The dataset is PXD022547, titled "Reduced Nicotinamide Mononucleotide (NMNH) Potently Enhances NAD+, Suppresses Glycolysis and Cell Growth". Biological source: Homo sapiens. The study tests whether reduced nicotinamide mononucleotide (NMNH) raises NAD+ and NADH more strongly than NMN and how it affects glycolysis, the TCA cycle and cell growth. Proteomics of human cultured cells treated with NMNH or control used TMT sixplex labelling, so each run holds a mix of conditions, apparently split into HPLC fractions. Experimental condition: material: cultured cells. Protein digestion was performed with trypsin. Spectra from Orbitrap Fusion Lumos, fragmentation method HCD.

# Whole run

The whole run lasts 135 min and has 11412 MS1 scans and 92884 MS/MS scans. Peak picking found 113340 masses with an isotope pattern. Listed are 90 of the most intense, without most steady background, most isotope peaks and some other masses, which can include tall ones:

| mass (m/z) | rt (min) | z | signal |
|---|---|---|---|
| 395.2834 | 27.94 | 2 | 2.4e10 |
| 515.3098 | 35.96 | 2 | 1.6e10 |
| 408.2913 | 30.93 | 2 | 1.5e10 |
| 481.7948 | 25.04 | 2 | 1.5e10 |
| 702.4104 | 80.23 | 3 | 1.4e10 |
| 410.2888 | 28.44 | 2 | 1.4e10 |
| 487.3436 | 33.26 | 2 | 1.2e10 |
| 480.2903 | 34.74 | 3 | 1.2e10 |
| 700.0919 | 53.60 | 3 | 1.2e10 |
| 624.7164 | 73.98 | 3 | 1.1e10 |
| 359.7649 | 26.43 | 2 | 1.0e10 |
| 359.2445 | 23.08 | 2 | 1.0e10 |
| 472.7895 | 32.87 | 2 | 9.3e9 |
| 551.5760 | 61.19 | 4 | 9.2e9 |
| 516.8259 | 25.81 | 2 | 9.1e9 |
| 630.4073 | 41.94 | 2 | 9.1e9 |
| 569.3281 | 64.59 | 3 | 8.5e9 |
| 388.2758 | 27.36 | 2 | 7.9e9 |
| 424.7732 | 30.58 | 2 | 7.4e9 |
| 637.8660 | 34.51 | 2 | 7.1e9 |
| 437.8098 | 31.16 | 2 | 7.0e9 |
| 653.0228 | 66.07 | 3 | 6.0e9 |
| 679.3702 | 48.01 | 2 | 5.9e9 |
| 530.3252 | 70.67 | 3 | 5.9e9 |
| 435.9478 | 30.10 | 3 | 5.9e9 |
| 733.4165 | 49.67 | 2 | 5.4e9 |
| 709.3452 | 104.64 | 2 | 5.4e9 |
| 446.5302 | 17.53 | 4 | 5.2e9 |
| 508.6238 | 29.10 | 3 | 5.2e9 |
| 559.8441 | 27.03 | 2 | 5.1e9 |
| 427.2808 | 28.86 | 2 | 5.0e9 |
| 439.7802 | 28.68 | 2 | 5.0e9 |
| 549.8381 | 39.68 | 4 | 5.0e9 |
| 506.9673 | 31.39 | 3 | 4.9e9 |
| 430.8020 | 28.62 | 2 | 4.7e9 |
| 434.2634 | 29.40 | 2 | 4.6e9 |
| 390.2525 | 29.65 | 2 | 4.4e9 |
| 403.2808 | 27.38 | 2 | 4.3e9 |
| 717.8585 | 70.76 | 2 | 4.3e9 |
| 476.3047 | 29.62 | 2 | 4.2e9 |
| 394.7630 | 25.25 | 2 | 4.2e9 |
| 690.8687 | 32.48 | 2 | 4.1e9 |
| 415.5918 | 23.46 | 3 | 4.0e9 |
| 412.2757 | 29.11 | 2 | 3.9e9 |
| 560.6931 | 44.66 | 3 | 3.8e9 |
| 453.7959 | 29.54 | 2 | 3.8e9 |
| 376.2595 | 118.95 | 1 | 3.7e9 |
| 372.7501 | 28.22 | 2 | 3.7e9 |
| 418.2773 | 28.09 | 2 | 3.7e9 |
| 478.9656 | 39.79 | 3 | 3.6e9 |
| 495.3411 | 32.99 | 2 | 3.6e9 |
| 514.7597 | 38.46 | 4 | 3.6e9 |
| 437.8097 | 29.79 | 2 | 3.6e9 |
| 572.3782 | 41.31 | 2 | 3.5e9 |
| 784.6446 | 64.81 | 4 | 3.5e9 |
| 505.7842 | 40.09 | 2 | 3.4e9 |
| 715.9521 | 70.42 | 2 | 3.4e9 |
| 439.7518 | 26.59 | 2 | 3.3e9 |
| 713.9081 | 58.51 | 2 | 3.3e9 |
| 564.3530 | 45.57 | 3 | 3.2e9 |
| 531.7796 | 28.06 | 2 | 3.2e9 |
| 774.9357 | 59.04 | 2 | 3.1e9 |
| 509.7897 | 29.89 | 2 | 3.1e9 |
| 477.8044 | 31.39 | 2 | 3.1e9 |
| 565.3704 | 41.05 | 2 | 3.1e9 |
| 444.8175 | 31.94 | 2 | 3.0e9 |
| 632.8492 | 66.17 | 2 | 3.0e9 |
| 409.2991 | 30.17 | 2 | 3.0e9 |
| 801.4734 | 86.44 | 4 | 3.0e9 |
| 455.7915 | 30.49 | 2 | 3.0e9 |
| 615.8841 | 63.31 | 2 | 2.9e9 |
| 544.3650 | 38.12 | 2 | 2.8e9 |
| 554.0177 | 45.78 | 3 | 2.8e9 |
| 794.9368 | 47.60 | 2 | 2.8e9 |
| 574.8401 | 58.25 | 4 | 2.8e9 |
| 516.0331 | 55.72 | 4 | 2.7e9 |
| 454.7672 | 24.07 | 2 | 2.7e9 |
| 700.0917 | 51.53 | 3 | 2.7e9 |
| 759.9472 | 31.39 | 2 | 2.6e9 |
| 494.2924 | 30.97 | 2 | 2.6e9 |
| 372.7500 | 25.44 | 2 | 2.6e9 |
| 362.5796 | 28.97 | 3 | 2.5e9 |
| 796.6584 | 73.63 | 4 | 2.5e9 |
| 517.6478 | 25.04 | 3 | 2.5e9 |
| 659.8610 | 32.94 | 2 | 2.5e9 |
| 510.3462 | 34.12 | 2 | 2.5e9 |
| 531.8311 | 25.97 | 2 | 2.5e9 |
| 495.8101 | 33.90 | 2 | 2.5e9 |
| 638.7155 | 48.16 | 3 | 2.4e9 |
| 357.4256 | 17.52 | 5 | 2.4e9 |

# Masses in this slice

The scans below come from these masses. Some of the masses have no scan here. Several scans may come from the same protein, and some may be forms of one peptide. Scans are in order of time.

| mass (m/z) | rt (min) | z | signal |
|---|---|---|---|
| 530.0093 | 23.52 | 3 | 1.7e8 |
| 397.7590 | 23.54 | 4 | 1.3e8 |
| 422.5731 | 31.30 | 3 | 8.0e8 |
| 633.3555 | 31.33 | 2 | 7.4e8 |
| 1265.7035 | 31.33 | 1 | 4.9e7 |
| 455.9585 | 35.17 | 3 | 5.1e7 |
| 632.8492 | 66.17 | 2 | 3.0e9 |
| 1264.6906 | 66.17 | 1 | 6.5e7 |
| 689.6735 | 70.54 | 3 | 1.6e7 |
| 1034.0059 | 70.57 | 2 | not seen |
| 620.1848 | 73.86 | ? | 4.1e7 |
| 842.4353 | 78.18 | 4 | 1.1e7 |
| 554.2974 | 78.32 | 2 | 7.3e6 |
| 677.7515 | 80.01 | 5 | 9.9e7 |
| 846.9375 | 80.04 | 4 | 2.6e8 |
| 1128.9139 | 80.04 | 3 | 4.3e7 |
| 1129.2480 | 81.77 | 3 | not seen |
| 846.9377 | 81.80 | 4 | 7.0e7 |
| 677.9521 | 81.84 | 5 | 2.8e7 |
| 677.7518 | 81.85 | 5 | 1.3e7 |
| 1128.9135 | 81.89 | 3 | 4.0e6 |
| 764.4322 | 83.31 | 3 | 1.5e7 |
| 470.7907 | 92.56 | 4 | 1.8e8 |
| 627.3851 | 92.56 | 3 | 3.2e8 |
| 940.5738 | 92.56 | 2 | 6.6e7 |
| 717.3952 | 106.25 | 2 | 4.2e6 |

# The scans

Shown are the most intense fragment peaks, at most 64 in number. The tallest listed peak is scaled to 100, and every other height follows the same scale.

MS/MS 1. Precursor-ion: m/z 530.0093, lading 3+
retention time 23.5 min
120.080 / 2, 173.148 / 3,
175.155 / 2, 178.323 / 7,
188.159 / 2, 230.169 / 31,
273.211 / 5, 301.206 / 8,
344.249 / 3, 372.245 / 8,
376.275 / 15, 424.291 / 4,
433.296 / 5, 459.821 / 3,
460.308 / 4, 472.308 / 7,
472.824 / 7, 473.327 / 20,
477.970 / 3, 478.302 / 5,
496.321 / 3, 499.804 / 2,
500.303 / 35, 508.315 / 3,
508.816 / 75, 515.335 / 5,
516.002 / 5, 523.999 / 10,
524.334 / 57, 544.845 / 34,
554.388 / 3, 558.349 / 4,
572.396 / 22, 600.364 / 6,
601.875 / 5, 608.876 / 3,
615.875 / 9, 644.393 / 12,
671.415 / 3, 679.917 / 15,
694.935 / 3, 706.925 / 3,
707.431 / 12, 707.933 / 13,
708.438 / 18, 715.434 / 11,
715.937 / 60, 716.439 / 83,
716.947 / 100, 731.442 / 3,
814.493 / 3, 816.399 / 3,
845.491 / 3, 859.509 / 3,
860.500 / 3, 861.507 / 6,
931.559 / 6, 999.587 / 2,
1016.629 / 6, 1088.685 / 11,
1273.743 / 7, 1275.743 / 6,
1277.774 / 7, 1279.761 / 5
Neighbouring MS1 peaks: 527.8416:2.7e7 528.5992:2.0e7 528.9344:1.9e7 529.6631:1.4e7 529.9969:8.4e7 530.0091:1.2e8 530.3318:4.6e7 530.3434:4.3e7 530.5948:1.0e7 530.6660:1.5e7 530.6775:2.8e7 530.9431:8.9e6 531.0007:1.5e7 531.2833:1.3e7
Annotation:
376.28,y1 +K(tmt)
473.33,y2 +P
572.40,y3 +V
845.49,y6 +GTD
601.88,y7 2+ +K(tmt)
1016.63,b5
508.82,b5 2+
558.35,b6 2+ +V
554.39,y3-H2O
500.30,b5-NH3 2+
524.33,precursor-NH3 3+
230.17,tag ion
Sequences that fit:
* (tmt)-RK(tmt)GTDVPK(tmt) - confident, 99%
Protein: Annexin A2 (ANXA2, P07355) (or a close relative)

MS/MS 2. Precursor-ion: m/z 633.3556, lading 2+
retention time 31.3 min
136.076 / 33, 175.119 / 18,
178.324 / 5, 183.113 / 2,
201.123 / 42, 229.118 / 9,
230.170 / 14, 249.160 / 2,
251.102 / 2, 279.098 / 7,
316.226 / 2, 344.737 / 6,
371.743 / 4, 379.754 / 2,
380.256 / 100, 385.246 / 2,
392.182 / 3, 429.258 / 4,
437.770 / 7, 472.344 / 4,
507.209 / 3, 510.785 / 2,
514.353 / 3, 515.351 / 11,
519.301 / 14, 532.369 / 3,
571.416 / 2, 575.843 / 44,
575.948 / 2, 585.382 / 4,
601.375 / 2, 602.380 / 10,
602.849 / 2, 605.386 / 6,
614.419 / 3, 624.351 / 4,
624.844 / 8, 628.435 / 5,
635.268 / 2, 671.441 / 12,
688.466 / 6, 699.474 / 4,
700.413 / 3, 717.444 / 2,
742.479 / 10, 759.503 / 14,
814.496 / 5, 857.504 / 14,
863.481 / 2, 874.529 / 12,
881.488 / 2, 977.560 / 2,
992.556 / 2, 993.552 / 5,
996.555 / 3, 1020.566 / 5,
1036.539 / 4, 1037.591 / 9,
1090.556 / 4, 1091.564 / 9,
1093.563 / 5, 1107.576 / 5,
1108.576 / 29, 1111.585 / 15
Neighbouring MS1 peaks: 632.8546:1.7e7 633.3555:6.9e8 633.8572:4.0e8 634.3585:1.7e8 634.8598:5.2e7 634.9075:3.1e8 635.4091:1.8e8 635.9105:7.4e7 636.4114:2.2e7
Annotation:
175.12,y1 +R
688.47,y4 +GVK(tmt)
344.74,y4 2+
759.50,y5 +A
380.26,y5 2+
874.53,y6 +D
437.77,y6 2+
1037.59,y7 +Y
519.30,y7 2+
575.84,y8 2+ +L
229.12,b2 +DL
392.18,b3 +Y
507.21,b4 +D
635.27,b6 +AG
515.35,y2-NH3
614.42,y3-NH3
671.44,y4-NH3
742.48,y5-NH3
371.74,y5-NH3 2+
857.50,y6-NH3
429.26,y6-NH3 2+
1020.57,y7-NH3
510.79,y7-NH3 2+
201.12,a2
624.35,precursor-H2O 2+
624.84,precursor-NH3 2+
251.10,int(YD-CO)
279.10,int(YD)
514.35,int(GVK(tmt))
136.08,imm Y
230.17,tag ion
Sequences that fit:
* DLYDAGVK(tmt)R - confident, 99%
Protein: Annexin A2 (ANXA2, P07355) (or a close relative)

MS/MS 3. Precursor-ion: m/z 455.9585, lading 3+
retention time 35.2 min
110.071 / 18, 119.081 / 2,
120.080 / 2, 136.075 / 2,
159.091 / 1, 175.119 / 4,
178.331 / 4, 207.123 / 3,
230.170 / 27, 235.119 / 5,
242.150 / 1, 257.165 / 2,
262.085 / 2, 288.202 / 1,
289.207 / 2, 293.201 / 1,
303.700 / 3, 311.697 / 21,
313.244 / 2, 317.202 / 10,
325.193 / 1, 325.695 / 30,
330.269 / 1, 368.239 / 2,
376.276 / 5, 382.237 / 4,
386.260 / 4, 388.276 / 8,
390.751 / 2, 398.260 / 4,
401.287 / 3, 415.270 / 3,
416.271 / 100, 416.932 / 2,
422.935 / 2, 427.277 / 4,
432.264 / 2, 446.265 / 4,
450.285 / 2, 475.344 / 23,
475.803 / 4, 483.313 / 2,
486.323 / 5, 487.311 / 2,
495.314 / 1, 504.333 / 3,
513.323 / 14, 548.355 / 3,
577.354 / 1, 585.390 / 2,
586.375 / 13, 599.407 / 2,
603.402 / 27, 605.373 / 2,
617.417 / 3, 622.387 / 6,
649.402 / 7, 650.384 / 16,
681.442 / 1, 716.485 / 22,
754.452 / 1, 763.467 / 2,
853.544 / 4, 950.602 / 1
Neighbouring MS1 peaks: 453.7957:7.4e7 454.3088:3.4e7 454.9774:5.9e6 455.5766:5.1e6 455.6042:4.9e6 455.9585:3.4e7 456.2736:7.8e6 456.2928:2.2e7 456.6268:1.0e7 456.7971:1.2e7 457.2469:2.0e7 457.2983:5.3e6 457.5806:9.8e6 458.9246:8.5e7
Annotation:
475.34,y2 +K(tmt)V
603.40,y3 +Q
716.49,y4 +L
853.54,y5 +H
427.28,y5 2+
950.60,y6 +P
475.80,y6 2+
317.20,b1 +(tmt)-S
416.27,b2 +V
513.32,b3 +P
650.38,b4 +H
325.70,b4 2+
763.47,b5 +L
382.24,b5 2+
446.27,b6 2+ +Q
585.39,y3-H2O
586.38,y3-NH3
398.26,b2-H2O
495.31,b3-H2O
289.21,a1
388.28,a2
622.39,a4
450.29,precursor-NH3 3+
207.12,int(PH-CO)
235.12,int(PH)
242.15,int(LQ)
486.32,int(QK(tmt))
599.41,int(LQK(tmt))
110.07,imm H
230.17,tag ion
Sequences that fit:
* (tmt)-SVPHLQK(tmt)V - confident, 99%
Protein: Annexin A2 (ANXA2, P07355) (or a close relative)

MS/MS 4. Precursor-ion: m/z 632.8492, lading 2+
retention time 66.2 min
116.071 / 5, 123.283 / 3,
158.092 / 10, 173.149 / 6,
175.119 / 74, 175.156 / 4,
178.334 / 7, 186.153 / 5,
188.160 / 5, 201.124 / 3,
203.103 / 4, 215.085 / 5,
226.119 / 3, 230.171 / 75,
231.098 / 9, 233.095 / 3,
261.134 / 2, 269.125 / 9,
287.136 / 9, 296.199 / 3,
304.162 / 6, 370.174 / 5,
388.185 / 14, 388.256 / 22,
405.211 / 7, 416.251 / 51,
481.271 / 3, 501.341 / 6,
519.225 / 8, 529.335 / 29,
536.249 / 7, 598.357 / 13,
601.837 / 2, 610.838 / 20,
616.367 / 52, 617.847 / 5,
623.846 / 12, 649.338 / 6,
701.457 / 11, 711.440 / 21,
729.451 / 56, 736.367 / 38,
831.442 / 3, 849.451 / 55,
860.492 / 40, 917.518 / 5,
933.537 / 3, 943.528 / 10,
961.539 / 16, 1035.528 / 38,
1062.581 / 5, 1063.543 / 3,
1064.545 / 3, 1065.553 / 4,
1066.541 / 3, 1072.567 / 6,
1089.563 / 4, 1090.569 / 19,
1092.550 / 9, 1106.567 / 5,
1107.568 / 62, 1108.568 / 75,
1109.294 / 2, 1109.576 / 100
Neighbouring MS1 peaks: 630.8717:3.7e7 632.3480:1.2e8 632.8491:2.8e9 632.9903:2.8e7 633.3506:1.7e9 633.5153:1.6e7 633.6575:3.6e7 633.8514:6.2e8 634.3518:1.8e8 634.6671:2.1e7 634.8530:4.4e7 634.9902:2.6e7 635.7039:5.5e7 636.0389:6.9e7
Annotation:
175.12,y1 +R
304.16,y2 +E
405.21,y3 +T
536.25,y4 +M
649.34,y5 +I
736.37,y6 +S
849.45,y7 +I
416.25,b1 +(tmt)-W
529.34,b2 +I
616.37,b3 +S
729.45,b4 +I
860.49,b5 +M
961.54,b6 +T
158.09,y1-NH3
287.14,y2-NH3
388.19,y3-NH3
519.23,y4-NH3
831.44,y7-H2O
598.36,b3-H2O
711.44,b4-H2O
943.53,b6-H2O
1072.57,b7-H2O
388.26,a1
501.34,a2
701.46,a4
623.85,precursor-H2O 2+
201.12,int(IS)
203.10,int(TE-CO)
215.09,int(MT-H2O)
231.10,int(TE)
233.10,int(MT)
230.17,tag ion
Sequences that fit:
* (tmt)-WISIMTER - confident, 99%
Protein: Annexin A2 (ANXA2, P07355) (or a close relative)

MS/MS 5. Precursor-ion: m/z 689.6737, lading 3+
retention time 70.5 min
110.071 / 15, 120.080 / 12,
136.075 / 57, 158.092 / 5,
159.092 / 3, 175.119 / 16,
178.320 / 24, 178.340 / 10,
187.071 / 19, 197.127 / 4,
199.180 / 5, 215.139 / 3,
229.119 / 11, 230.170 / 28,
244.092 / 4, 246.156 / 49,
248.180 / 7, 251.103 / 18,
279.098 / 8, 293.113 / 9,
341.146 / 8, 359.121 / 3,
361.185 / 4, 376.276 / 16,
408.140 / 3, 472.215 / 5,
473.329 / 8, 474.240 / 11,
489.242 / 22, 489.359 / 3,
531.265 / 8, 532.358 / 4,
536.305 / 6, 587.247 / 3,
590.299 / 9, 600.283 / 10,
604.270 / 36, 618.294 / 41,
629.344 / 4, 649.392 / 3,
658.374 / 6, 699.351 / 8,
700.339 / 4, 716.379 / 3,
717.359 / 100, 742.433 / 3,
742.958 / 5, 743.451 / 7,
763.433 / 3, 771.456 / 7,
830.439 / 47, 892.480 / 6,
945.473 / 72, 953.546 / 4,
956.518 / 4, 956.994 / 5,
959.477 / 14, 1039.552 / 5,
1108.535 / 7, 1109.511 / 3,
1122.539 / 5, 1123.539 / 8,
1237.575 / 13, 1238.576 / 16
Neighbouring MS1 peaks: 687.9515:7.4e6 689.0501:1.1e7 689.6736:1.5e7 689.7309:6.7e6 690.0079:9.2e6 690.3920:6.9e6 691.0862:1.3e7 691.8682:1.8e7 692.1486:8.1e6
Annotation:
175.12,y1 +R
246.16,y2 +A
361.19,y3 +D
489.24,y4 +Q
604.27,y5 +D
959.48,y8 +ELI
1122.54,y9 +Y
474.24,b2 +(tmt)-ED
531.27,b3 +G
618.29,b4 +S
717.36,b5 +V
830.44,b6 +I
945.47,b7 +D
1108.54,b8 +Y
1237.58,b9 +E
158.09,y1-NH3
472.22,y4-NH3
587.25,y5-NH3
600.28,b4-H2O
699.35,b5-H2O
590.30,a4
187.07,int(DA)
229.12,int(ID)
244.09,int(DQ)
251.10,int(DY-CO)
279.10,int(DY)
293.11,int(YE)
359.12,int(DQD)
408.14,int(DYE)
136.08,imm Y
230.17,tag ion
1238.58,b9 iso1
Sequences that fit:
* (tmt)-EDGSVIDYELIDQDAR - confident, 99%
Protein: Annexin A2 (ANXA2, P07355)

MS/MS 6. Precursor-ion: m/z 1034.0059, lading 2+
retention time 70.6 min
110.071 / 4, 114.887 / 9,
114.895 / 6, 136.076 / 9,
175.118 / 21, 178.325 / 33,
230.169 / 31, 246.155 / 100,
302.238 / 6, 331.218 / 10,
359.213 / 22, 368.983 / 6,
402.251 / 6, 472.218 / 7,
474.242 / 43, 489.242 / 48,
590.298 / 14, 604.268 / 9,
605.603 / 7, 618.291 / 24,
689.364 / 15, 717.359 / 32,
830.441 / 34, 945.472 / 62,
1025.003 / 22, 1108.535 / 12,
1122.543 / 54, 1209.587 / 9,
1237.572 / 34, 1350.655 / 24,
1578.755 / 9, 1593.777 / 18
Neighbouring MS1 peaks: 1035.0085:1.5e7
Same neutral mass as scan 5, in a different charge state and at about the same time. Recurring here: scan 5's b7, b8, b9, y1, y2, y4, y5 and y9.
Annotation:
175.12,y1 +R
246.16,y2 +A
489.24,y4 +QD
604.27,y5 +D
1122.54,y9
1593.78,y14
359.21,b1 +(tmt)-E
474.24,b2 +D
618.29,b4 +GS
717.36,b5 +V
830.44,b6 +I
945.47,b7 +D
1108.54,b8 +Y
1237.57,b9 +E
1350.66,b10 +L
1578.76,b12 +ID
472.22,y4-NH3
331.22,a1
590.30,a4
689.36,a5
1209.59,a9
1025.00,precursor-H2O 2+
136.08,imm Y
230.17,tag ion
Sequences that fit:
* (tmt)-EDGSVIDYELIDQDAR - confident, 99%
Protein: Annexin A2 (ANXA2, P07355)

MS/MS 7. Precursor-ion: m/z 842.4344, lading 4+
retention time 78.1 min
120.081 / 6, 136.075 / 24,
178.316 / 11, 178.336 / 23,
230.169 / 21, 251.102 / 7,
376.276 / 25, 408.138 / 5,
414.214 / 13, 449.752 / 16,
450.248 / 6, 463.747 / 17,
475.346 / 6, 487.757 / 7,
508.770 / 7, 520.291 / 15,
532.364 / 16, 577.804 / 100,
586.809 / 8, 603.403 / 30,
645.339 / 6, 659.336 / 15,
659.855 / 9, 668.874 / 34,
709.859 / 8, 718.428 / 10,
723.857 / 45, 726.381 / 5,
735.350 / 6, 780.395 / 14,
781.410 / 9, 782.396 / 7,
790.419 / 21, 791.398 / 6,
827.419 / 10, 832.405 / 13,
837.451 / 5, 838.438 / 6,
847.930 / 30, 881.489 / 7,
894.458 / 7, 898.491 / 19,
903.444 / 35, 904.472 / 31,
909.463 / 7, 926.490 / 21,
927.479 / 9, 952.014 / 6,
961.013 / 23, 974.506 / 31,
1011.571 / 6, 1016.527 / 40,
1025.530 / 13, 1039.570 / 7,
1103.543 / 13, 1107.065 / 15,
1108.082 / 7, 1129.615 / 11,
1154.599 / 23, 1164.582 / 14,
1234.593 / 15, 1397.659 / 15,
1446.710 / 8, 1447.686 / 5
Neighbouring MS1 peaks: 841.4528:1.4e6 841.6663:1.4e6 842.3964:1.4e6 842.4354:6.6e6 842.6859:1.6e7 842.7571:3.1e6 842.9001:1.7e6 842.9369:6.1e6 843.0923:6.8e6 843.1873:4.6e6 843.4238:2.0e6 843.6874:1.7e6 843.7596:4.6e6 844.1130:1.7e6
Annotation:
376.28,y1 +K(tmt)
475.35,y2 +V
532.36,y3 +G
603.40,y4 +A
718.43,y5 +D
881.49,y6 +Y
668.87,y10 2+
726.38,y11 2+ +D
790.42,y12 2+ +Q
847.93,y13 2+ +D
904.47,y14 2+ +I
961.01,y15 2+ +L
1025.53,y16 2+ +E
1107.07,y17 2+ +Y
1164.58,y18 2+ +D
827.42,b6
414.21,b6 2+
926.49,b7 +V
463.75,b7 2+
1039.57,b8 +I
520.29,b8 2+
1154.60,b9 +D
577.80,b9 2+
659.34,b10 2+ +Y
1446.71,b11 +E
723.86,b11 2+
780.40,b12 2+ +L
894.46,b14 2+ +ID
781.41,y12-H2O 2+
952.01,y15-H2O 2+
1016.53,y16-H2O 2+
909.46,b7-NH3
898.49,a7
1011.57,a8
408.14,int(DYE)
136.08,imm Y
230.17,tag ion
Sequences that fit:
* (tmt)-RAED(-h2o)GSVIDYELIDQDARDLYDAGVK(tmt) - tentative, 50%
* (tmt)-RAEDGS(-h2o)VIDYELIDQDARDLYDAGVK(tmt) - doubtful, 25%
* (tmt)-RAE(-h2o)DGSVIDYELIDQDARDLYDAGVK(tmt) - doubtful, 10%
The doubt is over which residue is modified.
Protein: Annexin A2 (ANXA2, P07355)

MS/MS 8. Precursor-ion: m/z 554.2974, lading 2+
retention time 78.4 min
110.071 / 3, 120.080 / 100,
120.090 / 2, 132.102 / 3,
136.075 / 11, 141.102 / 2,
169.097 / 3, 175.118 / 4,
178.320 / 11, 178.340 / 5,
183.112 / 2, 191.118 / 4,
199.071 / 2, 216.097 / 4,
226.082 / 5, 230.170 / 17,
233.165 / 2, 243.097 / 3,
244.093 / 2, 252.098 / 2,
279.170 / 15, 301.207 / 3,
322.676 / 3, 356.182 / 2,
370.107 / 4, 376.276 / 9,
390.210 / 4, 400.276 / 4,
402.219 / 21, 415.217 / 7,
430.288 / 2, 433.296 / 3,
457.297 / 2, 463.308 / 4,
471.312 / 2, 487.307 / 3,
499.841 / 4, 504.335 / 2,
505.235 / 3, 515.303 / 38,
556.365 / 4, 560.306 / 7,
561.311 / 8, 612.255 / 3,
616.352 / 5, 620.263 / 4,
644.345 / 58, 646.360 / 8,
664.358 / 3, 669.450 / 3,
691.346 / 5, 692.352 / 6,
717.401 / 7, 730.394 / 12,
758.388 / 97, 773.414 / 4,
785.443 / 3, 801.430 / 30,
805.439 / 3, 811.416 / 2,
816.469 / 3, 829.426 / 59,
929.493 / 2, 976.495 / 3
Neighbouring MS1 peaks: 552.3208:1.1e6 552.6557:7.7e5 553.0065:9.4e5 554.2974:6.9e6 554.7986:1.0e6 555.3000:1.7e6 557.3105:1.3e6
Annotation:
132.10,y1 +L
279.17,y2 +F
402.22,b2 +(tmt)-GD
515.30,b3 +L
644.35,b4 +E
758.39,b5 +N
829.43,b6 +A
976.50,b7 +F
811.42,b6-H2O
487.31,a3
616.35,a4
730.39,a5
801.43,a6
216.10,int(EN-CO)
226.08,int(EN-H2O)
244.09,int(EN)
120.08,imm F
230.17,tag ion
Sequences that fit:
* (tmt)-GDLENAFL - confident, 99%
Protein: Annexin A2 (ANXA2, P07355) (or a close relative)

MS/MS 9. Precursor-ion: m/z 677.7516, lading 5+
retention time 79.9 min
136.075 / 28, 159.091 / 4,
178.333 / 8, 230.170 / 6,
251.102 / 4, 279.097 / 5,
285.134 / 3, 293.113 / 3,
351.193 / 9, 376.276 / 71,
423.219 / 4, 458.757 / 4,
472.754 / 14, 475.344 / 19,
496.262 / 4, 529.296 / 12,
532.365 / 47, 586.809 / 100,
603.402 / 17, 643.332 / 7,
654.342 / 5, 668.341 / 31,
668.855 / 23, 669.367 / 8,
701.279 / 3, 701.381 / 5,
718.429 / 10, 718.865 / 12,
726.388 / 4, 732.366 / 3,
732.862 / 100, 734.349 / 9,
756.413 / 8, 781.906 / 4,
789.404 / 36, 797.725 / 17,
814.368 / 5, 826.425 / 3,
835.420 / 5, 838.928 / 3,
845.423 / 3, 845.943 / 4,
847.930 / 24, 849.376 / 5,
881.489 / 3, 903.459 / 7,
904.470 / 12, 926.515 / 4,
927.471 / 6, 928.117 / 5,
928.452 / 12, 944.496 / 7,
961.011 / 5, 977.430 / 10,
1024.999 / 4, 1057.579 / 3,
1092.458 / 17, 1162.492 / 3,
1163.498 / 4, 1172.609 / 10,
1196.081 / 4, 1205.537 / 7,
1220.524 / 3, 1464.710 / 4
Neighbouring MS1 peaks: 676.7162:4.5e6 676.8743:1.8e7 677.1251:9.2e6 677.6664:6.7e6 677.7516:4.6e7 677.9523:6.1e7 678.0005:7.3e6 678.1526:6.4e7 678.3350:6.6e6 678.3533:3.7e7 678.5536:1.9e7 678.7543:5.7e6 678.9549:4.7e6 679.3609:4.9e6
Annotation:
376.28,y1 +K(tmt)
475.34,y2 +V
532.37,y3 +G
603.40,y4 +A
718.43,y5 +D
881.49,y6 +Y
726.39,y11 2+
847.93,y13 2+ +DQ
904.47,y14 2+ +I
961.01,y15 2+ +L
701.38,b4
351.19,b4 2+
845.42,b6 +GS
423.22,b6 2+
944.50,b7 +V
472.75,b7 2+
1057.58,b8 +I
529.30,b8 2+
1172.61,b9 +D
586.81,b9 2+
668.34,b10 2+ +Y
1464.71,b11 +E
732.86,b11 2+
789.40,b12 2+ +L
845.94,b13 2+ +I
903.46,b14 2+ +D
1025.00,b16 2+ +QD
1196.08,b19 2+ +ARD
797.73,b19 3+
835.42,b20 3+ +L
928.12,b22 3+ +YD
781.91,y12-NH3 2+
838.93,y13-H2O 2+
927.47,b7-NH3
251.10,int(DY-CO)
279.10,int(DY)
293.11,int(YE)
136.08,imm Y
230.17,tag ion
928.45,b22 3+ iso1
Sequences that fit:
* (tmt)-RAEDGSVIDYELIDQDARDLYDAGVK(tmt) - confident, 99%
Protein: Annexin A2 (ANXA2, P07355)

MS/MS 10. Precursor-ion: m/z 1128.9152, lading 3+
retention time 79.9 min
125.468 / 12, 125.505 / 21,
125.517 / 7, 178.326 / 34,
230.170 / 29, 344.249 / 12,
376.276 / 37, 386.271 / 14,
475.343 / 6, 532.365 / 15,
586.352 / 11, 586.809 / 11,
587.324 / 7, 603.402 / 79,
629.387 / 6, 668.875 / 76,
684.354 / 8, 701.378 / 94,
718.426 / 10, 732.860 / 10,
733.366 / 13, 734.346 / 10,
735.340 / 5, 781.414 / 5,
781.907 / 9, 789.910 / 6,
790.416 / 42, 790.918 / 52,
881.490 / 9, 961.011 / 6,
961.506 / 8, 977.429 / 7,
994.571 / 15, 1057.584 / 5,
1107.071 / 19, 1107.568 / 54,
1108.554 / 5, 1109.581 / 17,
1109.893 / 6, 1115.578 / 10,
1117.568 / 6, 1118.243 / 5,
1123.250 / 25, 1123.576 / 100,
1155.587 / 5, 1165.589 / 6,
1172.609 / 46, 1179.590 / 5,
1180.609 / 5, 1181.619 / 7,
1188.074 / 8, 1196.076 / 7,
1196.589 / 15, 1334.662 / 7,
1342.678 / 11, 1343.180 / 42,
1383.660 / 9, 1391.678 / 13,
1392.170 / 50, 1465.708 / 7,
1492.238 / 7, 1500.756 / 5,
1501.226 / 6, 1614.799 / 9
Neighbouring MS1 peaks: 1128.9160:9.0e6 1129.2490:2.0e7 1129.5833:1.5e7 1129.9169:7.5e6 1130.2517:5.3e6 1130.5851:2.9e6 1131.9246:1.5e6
The same neutral mass as scan 9, at another charge and at about the same time. Shared peaks include scan 9's b19 2+, y1, y2, y3, y4, y5, y6 and y15 2+.
Annotation:
376.28,y1 +K(tmt)
475.34,y2 +V
532.37,y3 +G
603.40,y4 +A
718.43,y5 +D
881.49,y6 +Y
994.57,y7 +L
668.88,y10 2+ +ARD
790.42,y12 2+ +QD
961.01,y15 2+ +LID
1107.07,y17 2+ +YE
1342.68,y22 2+
386.27,b1 +(tmt)-R
586.35,b3 +AE
701.38,b4 +D
1057.58,b8
1172.61,b9 +D
586.81,b9 2+
732.86,b11 2+ +YE
1196.08,b19 2+
1391.68,b22 2+ +LYD
781.41,y12-H2O 2+
781.91,y12-NH3 2+
684.35,b4-NH3
1155.59,b9-NH3
1123.25,precursor-NH3 3+
230.17,tag ion
733.37,b11 2+ iso1
790.92,y12 2+ iso1
961.51,y15 2+ iso1
Sequences that fit:
* (tmt)-RAEDGSVIDYELIDQDARDLYDAGVK(tmt) - confident, 99%
Protein: Annexin A2 (ANXA2, P07355)

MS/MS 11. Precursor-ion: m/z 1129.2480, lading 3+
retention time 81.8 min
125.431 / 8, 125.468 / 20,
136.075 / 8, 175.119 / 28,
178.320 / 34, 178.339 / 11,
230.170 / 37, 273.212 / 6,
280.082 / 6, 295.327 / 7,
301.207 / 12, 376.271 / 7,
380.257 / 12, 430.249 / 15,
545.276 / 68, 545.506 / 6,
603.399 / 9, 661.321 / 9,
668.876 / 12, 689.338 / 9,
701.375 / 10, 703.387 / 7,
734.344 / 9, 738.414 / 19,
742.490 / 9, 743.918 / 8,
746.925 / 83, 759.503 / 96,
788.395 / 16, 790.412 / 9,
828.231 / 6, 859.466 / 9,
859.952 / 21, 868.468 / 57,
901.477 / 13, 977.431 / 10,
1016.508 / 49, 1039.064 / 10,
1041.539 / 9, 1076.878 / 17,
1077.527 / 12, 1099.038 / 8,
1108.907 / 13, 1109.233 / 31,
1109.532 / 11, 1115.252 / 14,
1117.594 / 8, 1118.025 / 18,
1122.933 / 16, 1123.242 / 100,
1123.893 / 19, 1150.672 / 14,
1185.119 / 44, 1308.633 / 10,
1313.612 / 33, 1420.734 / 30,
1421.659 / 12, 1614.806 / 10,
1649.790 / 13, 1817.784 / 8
Annotation:
175.12,y1 +R
759.50,y5
380.26,y5 2+
1150.67,y8 +LYD
746.93,y11 2+ +ARD
868.47,y13 2+ +QD
1039.06,y16 2+ +LID
1185.12,y18 2+ +YE
1420.73,y23 2+
301.21,b1 +(tmt)-A
430.25,b2 +E
545.28,b3 +D
788.40,b6 +GSV
901.48,b7 +I
1016.51,b8 +D
1118.03,b18 2+
1313.61,b21 2+ +LYD
738.41,y11-NH3 2+
859.47,y13-H2O 2+
859.95,y13-NH3 2+
1109.53,b18-NH3 2+
273.21,a1
1123.24,precursor-NH3 3+
136.08,imm Y
230.17,tag ion
Sequences that fit:
* (tmt)-AEDGSVIDYELIDQDARDLYDAGVK(tmt)R as its M+1 isotope - confident, 99%
Protein: Annexin A2 (ANXA2, P07355)

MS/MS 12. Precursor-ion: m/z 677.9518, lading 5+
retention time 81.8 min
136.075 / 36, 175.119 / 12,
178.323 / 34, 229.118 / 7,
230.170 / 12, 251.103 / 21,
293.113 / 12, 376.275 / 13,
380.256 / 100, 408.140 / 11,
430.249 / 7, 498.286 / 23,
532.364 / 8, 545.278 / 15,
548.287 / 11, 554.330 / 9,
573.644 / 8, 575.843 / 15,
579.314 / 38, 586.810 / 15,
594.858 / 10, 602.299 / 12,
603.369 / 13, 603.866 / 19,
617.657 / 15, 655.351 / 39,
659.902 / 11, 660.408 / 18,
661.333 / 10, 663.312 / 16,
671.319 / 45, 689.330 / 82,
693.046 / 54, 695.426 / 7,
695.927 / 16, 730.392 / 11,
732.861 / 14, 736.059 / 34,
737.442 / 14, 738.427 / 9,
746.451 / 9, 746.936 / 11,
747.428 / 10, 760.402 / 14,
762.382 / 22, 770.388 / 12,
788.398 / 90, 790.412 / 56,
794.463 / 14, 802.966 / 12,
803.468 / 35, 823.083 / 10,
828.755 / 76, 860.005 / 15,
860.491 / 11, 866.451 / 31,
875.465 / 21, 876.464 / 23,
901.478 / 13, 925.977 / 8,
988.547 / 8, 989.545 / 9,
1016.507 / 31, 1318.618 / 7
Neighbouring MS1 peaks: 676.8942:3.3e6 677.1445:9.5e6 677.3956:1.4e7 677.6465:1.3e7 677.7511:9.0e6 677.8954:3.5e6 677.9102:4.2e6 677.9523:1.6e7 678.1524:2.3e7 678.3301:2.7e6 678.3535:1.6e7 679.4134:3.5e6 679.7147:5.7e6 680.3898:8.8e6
Annotation:
175.12,y1 +R
380.26,y5 2+
575.84,y8 2+ +LYD
498.29,y11 3+ +ARD
579.31,y13 3+ +QD
925.98,y14 2+ +D
617.66,y14 3+
655.35,y15 3+ +I
693.05,y16 3+ +L
736.06,y17 3+ +E
790.41,y18 3+ +Y
828.76,y19 3+ +D
866.45,y20 3+ +I
430.25,b2 +(tmt)-AE
545.28,b3 +D
602.30,b4 +G
689.33,b5 +S
788.40,b6 +V
901.48,b7 +I
1016.51,b8 +D
671.32,b5-H2O
770.39,b6-H2O
661.33,a5
760.40,a6
229.12,int(ID)
293.11,int(YE)
408.14,int(DYE)
136.08,imm Y
230.17,tag ion
Sequences that fit:
* (tmt)-AEDGSVIDYELIDQDARDLYDAGVK(tmt)R as its M+1 isotope - confident, 99%
Protein: Annexin A2 (ANXA2, P07355)

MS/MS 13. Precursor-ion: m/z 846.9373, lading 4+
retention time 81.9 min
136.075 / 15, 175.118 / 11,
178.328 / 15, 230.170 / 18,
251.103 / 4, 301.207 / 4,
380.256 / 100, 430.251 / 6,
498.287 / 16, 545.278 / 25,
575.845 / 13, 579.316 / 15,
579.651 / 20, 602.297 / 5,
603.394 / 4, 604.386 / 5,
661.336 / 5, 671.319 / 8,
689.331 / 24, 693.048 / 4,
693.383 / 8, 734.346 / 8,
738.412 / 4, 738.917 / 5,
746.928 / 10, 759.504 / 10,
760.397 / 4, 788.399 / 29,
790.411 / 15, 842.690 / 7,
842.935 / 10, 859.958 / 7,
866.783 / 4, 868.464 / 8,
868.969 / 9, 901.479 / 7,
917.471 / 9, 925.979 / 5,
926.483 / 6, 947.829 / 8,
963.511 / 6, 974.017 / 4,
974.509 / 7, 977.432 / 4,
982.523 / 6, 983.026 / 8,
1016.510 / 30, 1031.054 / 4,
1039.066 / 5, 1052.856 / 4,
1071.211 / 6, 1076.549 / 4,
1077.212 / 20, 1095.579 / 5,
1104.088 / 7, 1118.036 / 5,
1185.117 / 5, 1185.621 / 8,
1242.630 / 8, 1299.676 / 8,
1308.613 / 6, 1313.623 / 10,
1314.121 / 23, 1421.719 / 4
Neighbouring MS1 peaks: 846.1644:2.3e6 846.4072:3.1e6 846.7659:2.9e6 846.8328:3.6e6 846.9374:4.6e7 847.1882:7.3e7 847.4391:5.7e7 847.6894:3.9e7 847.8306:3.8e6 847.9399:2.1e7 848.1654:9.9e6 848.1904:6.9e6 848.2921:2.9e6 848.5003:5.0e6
Compared with scan 2, the neutral mass is about 2119.02 Da heavier. Shared peaks include scan 2's y1, y5, y5 2+ and y8 2+.
Annotation:
175.12,y1 +R
759.50,y5
380.26,y5 2+
575.85,y8 2+ +LYD
746.93,y11 2+ +ARD
498.29,y11 3+
868.46,y13 2+ +QD
579.32,y13 3+
925.98,y14 2+ +D
982.52,y15 2+ +I
1039.07,y16 2+ +L
693.05,y16 3+
1185.12,y18 2+ +YE
790.41,y18 3+
1242.63,y19 2+ +D
301.21,b1 +(tmt)-A
430.25,b2 +E
545.28,b3 +D
602.30,b4 +G
689.33,b5 +S
788.40,b6 +V
901.48,b7 +I
1016.51,b8 +D
1308.61,b10 +YE
1118.04,b18 2+
1313.62,b21 2+ +LYD
738.41,y11-NH3 2+
859.96,y13-NH3 2+
917.47,y14-NH3 2+
974.02,y15-NH3 2+
671.32,b5-H2O
661.34,a5
842.69,precursor-NH3 4+
136.08,imm Y
230.17,tag ion
579.65,y13 3+ iso1
693.38,y16 3+ iso1
738.92,y11-NH3 2+ iso1
842.94,precursor-NH3 4+ iso1
868.97,y13 2+ iso1
926.48,y14 2+ iso1
983.03,y15 2+ iso1
1185.62,y18 2+ iso1
1314.12,b21 2+ iso1
Sequences that fit:
* (tmt)-AEDGSVIDYELIDQDARDLYDAGVK(tmt)R - confident, 99%
Protein: Annexin A2 (ANXA2, P07355)

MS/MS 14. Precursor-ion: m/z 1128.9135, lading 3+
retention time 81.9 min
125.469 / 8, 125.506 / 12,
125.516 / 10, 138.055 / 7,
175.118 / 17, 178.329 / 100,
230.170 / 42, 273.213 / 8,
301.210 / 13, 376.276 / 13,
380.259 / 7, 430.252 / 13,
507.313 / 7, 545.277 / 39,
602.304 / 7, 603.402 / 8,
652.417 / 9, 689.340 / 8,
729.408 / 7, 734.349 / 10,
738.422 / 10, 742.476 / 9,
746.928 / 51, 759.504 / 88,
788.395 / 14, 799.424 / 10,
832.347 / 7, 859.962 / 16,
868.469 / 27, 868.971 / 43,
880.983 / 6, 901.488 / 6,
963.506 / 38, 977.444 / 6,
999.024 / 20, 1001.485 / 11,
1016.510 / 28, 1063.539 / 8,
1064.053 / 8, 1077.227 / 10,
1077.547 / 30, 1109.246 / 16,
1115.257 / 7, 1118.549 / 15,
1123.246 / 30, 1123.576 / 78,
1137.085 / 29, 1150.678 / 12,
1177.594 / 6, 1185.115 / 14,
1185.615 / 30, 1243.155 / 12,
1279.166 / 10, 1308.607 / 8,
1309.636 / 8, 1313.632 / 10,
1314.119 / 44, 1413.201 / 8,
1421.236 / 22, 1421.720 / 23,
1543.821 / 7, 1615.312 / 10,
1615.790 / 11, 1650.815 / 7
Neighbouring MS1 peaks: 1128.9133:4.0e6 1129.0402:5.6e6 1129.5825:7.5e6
Same neutral mass as scan 13, in a different charge state and at about the same time. Recurring here: that scan's b10, b21 2+, y1, y5, y5 2+, y11 2+, y13 2+ and y18 2+.
Annotation:
175.12,y1 +R
759.50,y5
380.26,y5 2+
1150.68,y8 +LYD
746.93,y11 2+ +ARD
868.47,y13 2+ +QD
1185.12,y18 2+
301.21,b1 +(tmt)-A
430.25,b2 +E
545.28,b3 +D
602.30,b4 +G
689.34,b5 +S
788.40,b6 +V
901.49,b7 +I
1016.51,b8 +D
1308.61,b10 +YE
1421.72,b11 +L
1313.63,b21 2+
742.48,y5-NH3
738.42,y11-NH3 2+
859.96,y13-NH3 2+
273.21,a1
1123.25,precursor-NH3 3+
230.17,tag ion
868.97,y13 2+ iso1
1123.58,precursor-NH3 3+ iso1
1185.62,y18 2+ iso1
Sequences that fit:
* (tmt)-AEDGSVIDYELIDQDARDLYDAGVK(tmt)R - confident, 99%
Protein: Annexin A2 (ANXA2, P07355)

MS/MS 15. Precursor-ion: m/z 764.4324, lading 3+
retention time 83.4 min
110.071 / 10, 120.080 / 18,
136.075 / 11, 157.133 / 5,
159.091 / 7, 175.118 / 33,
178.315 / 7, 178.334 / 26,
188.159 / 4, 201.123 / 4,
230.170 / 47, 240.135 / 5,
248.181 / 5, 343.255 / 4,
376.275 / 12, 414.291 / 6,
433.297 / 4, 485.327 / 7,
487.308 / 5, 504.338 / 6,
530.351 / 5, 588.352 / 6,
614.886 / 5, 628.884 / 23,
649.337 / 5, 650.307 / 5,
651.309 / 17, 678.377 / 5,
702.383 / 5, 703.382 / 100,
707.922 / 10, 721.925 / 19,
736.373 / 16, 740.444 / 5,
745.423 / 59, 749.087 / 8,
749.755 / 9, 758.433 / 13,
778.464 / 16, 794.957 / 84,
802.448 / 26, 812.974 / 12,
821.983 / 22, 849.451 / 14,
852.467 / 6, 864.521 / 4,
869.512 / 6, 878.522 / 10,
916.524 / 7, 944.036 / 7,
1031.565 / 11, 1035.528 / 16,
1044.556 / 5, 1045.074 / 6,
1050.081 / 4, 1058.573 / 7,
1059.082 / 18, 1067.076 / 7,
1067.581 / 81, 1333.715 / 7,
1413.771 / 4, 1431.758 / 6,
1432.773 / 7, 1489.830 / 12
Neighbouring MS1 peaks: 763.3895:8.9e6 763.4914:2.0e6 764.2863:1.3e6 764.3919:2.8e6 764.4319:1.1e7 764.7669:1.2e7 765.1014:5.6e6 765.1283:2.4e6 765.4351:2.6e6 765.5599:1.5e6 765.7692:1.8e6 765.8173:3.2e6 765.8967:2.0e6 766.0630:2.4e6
Relative to scan 4, the neutral mass is about 1026.59 Da heavier. Recurring here: scan 4's y1, y5, y6 and y7.
Annotation:
175.12,y1 +R
649.34,y5
736.37,y6 +S
849.45,y7 +I
1035.53,y8 +W
1489.83,y10 +PK(tmt)
745.42,y10 2+
794.96,y11 2+ +V
852.47,y12 2+ +D
487.31,b2 +(tmt)-K(lac)G
588.35,b3 +T
703.38,b4 +D
802.45,b5 +V
628.88,b7 2+ +PK(tmt)
721.93,b8 2+ +W
778.46,b9 2+ +I
821.98,b10 2+ +S
878.52,b11 2+ +I
944.04,b12 2+ +M
1059.08,b14 2+ +TE
812.97,b10-H2O 2+
869.51,b11-H2O 2+
1050.08,b14-H2O 2+
758.43,precursor-H2O 3+
201.12,int(IS)
159.09,imm W
230.17,tag ion
Sequences that fit:
* (tmt)-K(lac)GTDVPK(tmt)WISIMTER - leaning, 75%
* something else - doubtful, 25%
Protein: Annexin A2 (ANXA2, P07355) (or a close relative), if the peptide is right

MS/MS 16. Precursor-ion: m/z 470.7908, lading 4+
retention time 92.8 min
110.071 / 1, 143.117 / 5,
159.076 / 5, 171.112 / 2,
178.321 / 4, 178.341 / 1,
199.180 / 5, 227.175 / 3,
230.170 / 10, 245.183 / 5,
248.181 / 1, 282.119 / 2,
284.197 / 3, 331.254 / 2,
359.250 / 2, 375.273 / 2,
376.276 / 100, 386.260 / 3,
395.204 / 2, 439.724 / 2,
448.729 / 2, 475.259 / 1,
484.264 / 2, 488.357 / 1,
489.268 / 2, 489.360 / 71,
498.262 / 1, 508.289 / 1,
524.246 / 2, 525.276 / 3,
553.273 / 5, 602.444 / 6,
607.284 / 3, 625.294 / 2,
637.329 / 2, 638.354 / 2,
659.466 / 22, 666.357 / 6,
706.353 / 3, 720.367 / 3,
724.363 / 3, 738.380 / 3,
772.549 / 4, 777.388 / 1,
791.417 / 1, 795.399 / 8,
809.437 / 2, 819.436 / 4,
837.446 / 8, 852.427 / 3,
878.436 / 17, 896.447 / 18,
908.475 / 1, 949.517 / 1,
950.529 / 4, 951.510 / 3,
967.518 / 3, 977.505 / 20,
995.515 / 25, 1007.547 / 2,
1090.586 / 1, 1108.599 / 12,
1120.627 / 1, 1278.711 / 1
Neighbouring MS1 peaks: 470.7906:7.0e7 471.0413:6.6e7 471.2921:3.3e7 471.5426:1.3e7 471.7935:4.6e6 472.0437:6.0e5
Annotation:
376.28,y1 +K(tmt)
489.36,y2 +L
245.18,y2 2+
602.44,y3 +L
659.47,y4 +G
772.55,y5 +L
159.08,b2 +SA
553.27,b6
666.36,b7 +L
795.40,b8 +E
896.45,b9 +T
448.73,b9 2+
995.52,b10 +V
498.26,b10 2+
1108.60,b11 +I
1278.71,b13 +LG
359.25,y1-NH3
777.39,b8-H2O
878.44,b9-H2O
439.72,b9-H2O 2+
977.51,b10-H2O
1090.59,b11-H2O
525.28,a6
967.52,a10
143.12,int(LG-CO)
171.11,int(LG)
199.18,int(IL-CO)
227.18,int(IL)
282.12,int(SGH)
284.20,int(ILG)
395.20,int(LSGH)
110.07,imm H
230.17,tag ion
Sequences that fit:
* SALSGHLETVILGLLK(tmt) - confident, 99%
Protein: Annexin A2 (ANXA2, P07355) (or a close relative)

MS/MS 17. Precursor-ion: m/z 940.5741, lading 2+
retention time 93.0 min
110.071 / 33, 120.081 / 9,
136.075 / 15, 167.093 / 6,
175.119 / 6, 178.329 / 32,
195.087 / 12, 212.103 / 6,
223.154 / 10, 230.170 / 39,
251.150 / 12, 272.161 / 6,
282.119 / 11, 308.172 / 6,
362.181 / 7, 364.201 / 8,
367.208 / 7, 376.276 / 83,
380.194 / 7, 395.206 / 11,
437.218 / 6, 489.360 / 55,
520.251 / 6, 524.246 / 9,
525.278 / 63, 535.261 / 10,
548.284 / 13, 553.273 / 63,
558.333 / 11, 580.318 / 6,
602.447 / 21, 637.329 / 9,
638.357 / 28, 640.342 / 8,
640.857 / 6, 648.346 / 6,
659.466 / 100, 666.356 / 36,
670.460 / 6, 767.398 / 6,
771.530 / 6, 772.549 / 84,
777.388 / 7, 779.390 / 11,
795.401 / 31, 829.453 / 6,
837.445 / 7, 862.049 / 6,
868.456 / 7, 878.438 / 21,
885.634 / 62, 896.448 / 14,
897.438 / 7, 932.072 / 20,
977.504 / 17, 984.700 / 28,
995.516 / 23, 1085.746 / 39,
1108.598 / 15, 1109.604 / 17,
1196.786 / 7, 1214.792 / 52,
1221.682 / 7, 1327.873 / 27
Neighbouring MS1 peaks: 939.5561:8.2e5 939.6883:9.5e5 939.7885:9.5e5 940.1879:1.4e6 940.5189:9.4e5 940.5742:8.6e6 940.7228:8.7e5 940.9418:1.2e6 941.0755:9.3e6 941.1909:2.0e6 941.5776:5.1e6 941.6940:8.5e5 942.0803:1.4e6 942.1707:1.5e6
The same neutral mass as scan 16, at another charge and at about the same time. The peaks in common include scan 16's b9, b10, b11, y1, y2, y3, y4 and y5.
Annotation:
376.28,y1 +K(tmt)
489.36,y2 +L
602.45,y3 +L
659.47,y4 +G
772.55,y5 +L
885.63,y6 +I
984.70,y7 +V
1085.75,y8 +T
1214.79,y9 +E
1327.87,y10 +L
272.16,b3 +SAL
553.27,b6 +SGH
666.36,b7 +L
795.40,b8 +E
896.45,b9 +T
995.52,b10 +V
1108.60,b11 +I
1221.68,b12 +L
1196.79,y9-H2O
535.26,b6-H2O
648.35,b7-H2O
777.39,b8-H2O
878.44,b9-H2O
977.50,b10-H2O
525.28,a6
638.36,a7
868.46,a9
167.09,int(GH-CO)
195.09,int(GH)
223.15,int(HL-CO)
251.15,int(HL)
282.12,int(SGH)
308.17,int(GHL)
362.18,int(HLE-H2O)
380.19,int(HLE)
395.21,int(LSGH)
110.07,imm H
230.17,tag ion
1109.60,b11 iso1
Sequences that fit:
* SALSGHLETVILGLLK(tmt) - confident, 99%
Protein: Annexin A2 (ANXA2, P07355) (or a close relative)

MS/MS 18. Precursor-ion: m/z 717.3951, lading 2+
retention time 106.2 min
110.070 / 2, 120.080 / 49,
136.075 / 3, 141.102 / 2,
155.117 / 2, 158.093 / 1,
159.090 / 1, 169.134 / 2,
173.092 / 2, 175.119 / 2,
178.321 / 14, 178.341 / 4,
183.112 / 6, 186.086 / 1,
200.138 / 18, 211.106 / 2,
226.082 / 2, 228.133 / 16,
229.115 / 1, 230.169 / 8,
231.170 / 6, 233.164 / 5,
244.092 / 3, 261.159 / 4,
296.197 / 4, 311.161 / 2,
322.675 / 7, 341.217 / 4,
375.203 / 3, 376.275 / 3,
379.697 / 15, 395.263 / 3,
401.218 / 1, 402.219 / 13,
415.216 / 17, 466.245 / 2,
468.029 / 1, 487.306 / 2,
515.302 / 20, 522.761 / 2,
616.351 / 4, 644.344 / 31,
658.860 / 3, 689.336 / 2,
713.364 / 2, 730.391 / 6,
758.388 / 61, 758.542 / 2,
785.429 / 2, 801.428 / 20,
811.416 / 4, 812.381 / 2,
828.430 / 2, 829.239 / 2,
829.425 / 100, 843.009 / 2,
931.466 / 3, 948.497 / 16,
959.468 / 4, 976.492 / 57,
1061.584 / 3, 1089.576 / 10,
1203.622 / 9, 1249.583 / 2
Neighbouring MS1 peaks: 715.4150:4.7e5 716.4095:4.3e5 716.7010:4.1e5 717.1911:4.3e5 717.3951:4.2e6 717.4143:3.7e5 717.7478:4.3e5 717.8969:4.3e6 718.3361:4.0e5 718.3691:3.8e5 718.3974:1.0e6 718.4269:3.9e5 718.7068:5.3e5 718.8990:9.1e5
Against scan 8, this peptide measures about 326.20 Da heavier. Recurring here: scan 8's b2, b3, b4, b5, b6 and b7.
Annotation:
231.17,y2 +LV
402.22,b2 +(tmt)-GD
515.30,b3 +L
644.34,b4 +E
758.39,b5 +N
829.43,b6 +A
976.49,b7 +F
1089.58,b8 +L
1203.62,b9 +N
811.42,b6-H2O
959.47,b7-NH3
487.31,a3
616.35,a4
730.39,a5
801.43,a6
948.50,a7
1061.58,a8
158.09,int(NA-CO)
186.09,int(NA)
200.14,int(LN-CO)
226.08,int(EN-H2O)
228.13,int(LN)
233.16,int(FL-CO)
244.09,int(EN)
261.16,int(FL)
341.22,int(LNL)
375.20,int(FLN)
120.08,imm F
230.17,tag ion
Sequences that fit:
* (tmt)-GDLENAFLNLV - confident, 99%
Protein: Annexin A2 (ANXA2, P07355) (or a close relative)

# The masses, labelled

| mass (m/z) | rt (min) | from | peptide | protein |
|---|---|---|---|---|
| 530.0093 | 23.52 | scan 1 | (tmt)-RK(tmt)GTDVPK(tmt) | ANXA2 (or a close relative) |
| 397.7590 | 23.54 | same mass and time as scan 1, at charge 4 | (tmt)-RK(tmt)GTDVPK(tmt) | ANXA2 (or a close relative) |
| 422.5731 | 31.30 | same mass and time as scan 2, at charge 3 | DLYDAGVK(tmt)R | ANXA2 (or a close relative) |
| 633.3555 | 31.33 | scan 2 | DLYDAGVK(tmt)R | ANXA2 (or a close relative) |
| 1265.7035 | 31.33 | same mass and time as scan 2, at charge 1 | DLYDAGVK(tmt)R | ANXA2 (or a close relative) |
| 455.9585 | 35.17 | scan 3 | (tmt)-SVPHLQK(tmt)V | ANXA2 (or a close relative) |
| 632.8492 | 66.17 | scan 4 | (tmt)-WISIMTER | ANXA2 (or a close relative) |
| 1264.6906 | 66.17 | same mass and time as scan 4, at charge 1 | (tmt)-WISIMTER | ANXA2 (or a close relative) |
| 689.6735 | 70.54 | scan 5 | (tmt)-EDGSVIDYELIDQDAR | ANXA2 |
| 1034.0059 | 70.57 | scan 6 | (tmt)-EDGSVIDYELIDQDAR | ANXA2 |
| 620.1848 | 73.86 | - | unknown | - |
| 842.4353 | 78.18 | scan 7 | (tmt)-RAED(-h2o)GSVIDYELIDQDARDLYDAGVK(tmt) (site uncertain) | ANXA2 |
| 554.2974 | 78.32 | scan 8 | (tmt)-GDLENAFL | ANXA2 (or a close relative) |
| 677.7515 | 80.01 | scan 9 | (tmt)-RAEDGSVIDYELIDQDARDLYDAGVK(tmt) | ANXA2 |
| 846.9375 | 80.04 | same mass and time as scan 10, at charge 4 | (tmt)-RAEDGSVIDYELIDQDARDLYDAGVK(tmt) | ANXA2 |
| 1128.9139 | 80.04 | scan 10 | (tmt)-RAEDGSVIDYELIDQDARDLYDAGVK(tmt) | ANXA2 |
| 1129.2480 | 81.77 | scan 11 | (tmt)-AEDGSVIDYELIDQDARDLYDAGVK(tmt)R as its M+1 isotope | ANXA2 |
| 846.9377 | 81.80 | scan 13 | (tmt)-AEDGSVIDYELIDQDARDLYDAGVK(tmt)R | ANXA2 |
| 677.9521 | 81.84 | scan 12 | (tmt)-AEDGSVIDYELIDQDARDLYDAGVK(tmt)R as its M+1 isotope | ANXA2 |
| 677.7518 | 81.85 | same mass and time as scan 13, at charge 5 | (tmt)-AEDGSVIDYELIDQDARDLYDAGVK(tmt)R | ANXA2 |
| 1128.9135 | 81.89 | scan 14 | (tmt)-AEDGSVIDYELIDQDARDLYDAGVK(tmt)R | ANXA2 |
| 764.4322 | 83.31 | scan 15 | (tmt)-K(lac)GTDVPK(tmt)WISIMTER (uncertain) | ANXA2 (or a close relative), if the peptide is right |
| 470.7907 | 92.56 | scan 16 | SALSGHLETVILGLLK(tmt) | ANXA2 (or a close relative) |
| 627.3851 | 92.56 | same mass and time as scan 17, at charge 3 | SALSGHLETVILGLLK(tmt) | ANXA2 (or a close relative) |
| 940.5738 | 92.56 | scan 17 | SALSGHLETVILGLLK(tmt) | ANXA2 (or a close relative) |
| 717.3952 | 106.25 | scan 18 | (tmt)-GDLENAFLNLV | ANXA2 (or a close relative) |

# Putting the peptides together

- Scans 1, 2, 3, 4, 5, 6, 7, 8, 9, 10, 11, 12, 13, 14, 16, 17 and 18: 10 peptides of Annexin A2 (ANXA2, P07355). These scans cover residues 89-104, 179-228 and 250-260 of its 339 residues. 7 of the peptides could also come from a close relative. Scan 15 may belong here too.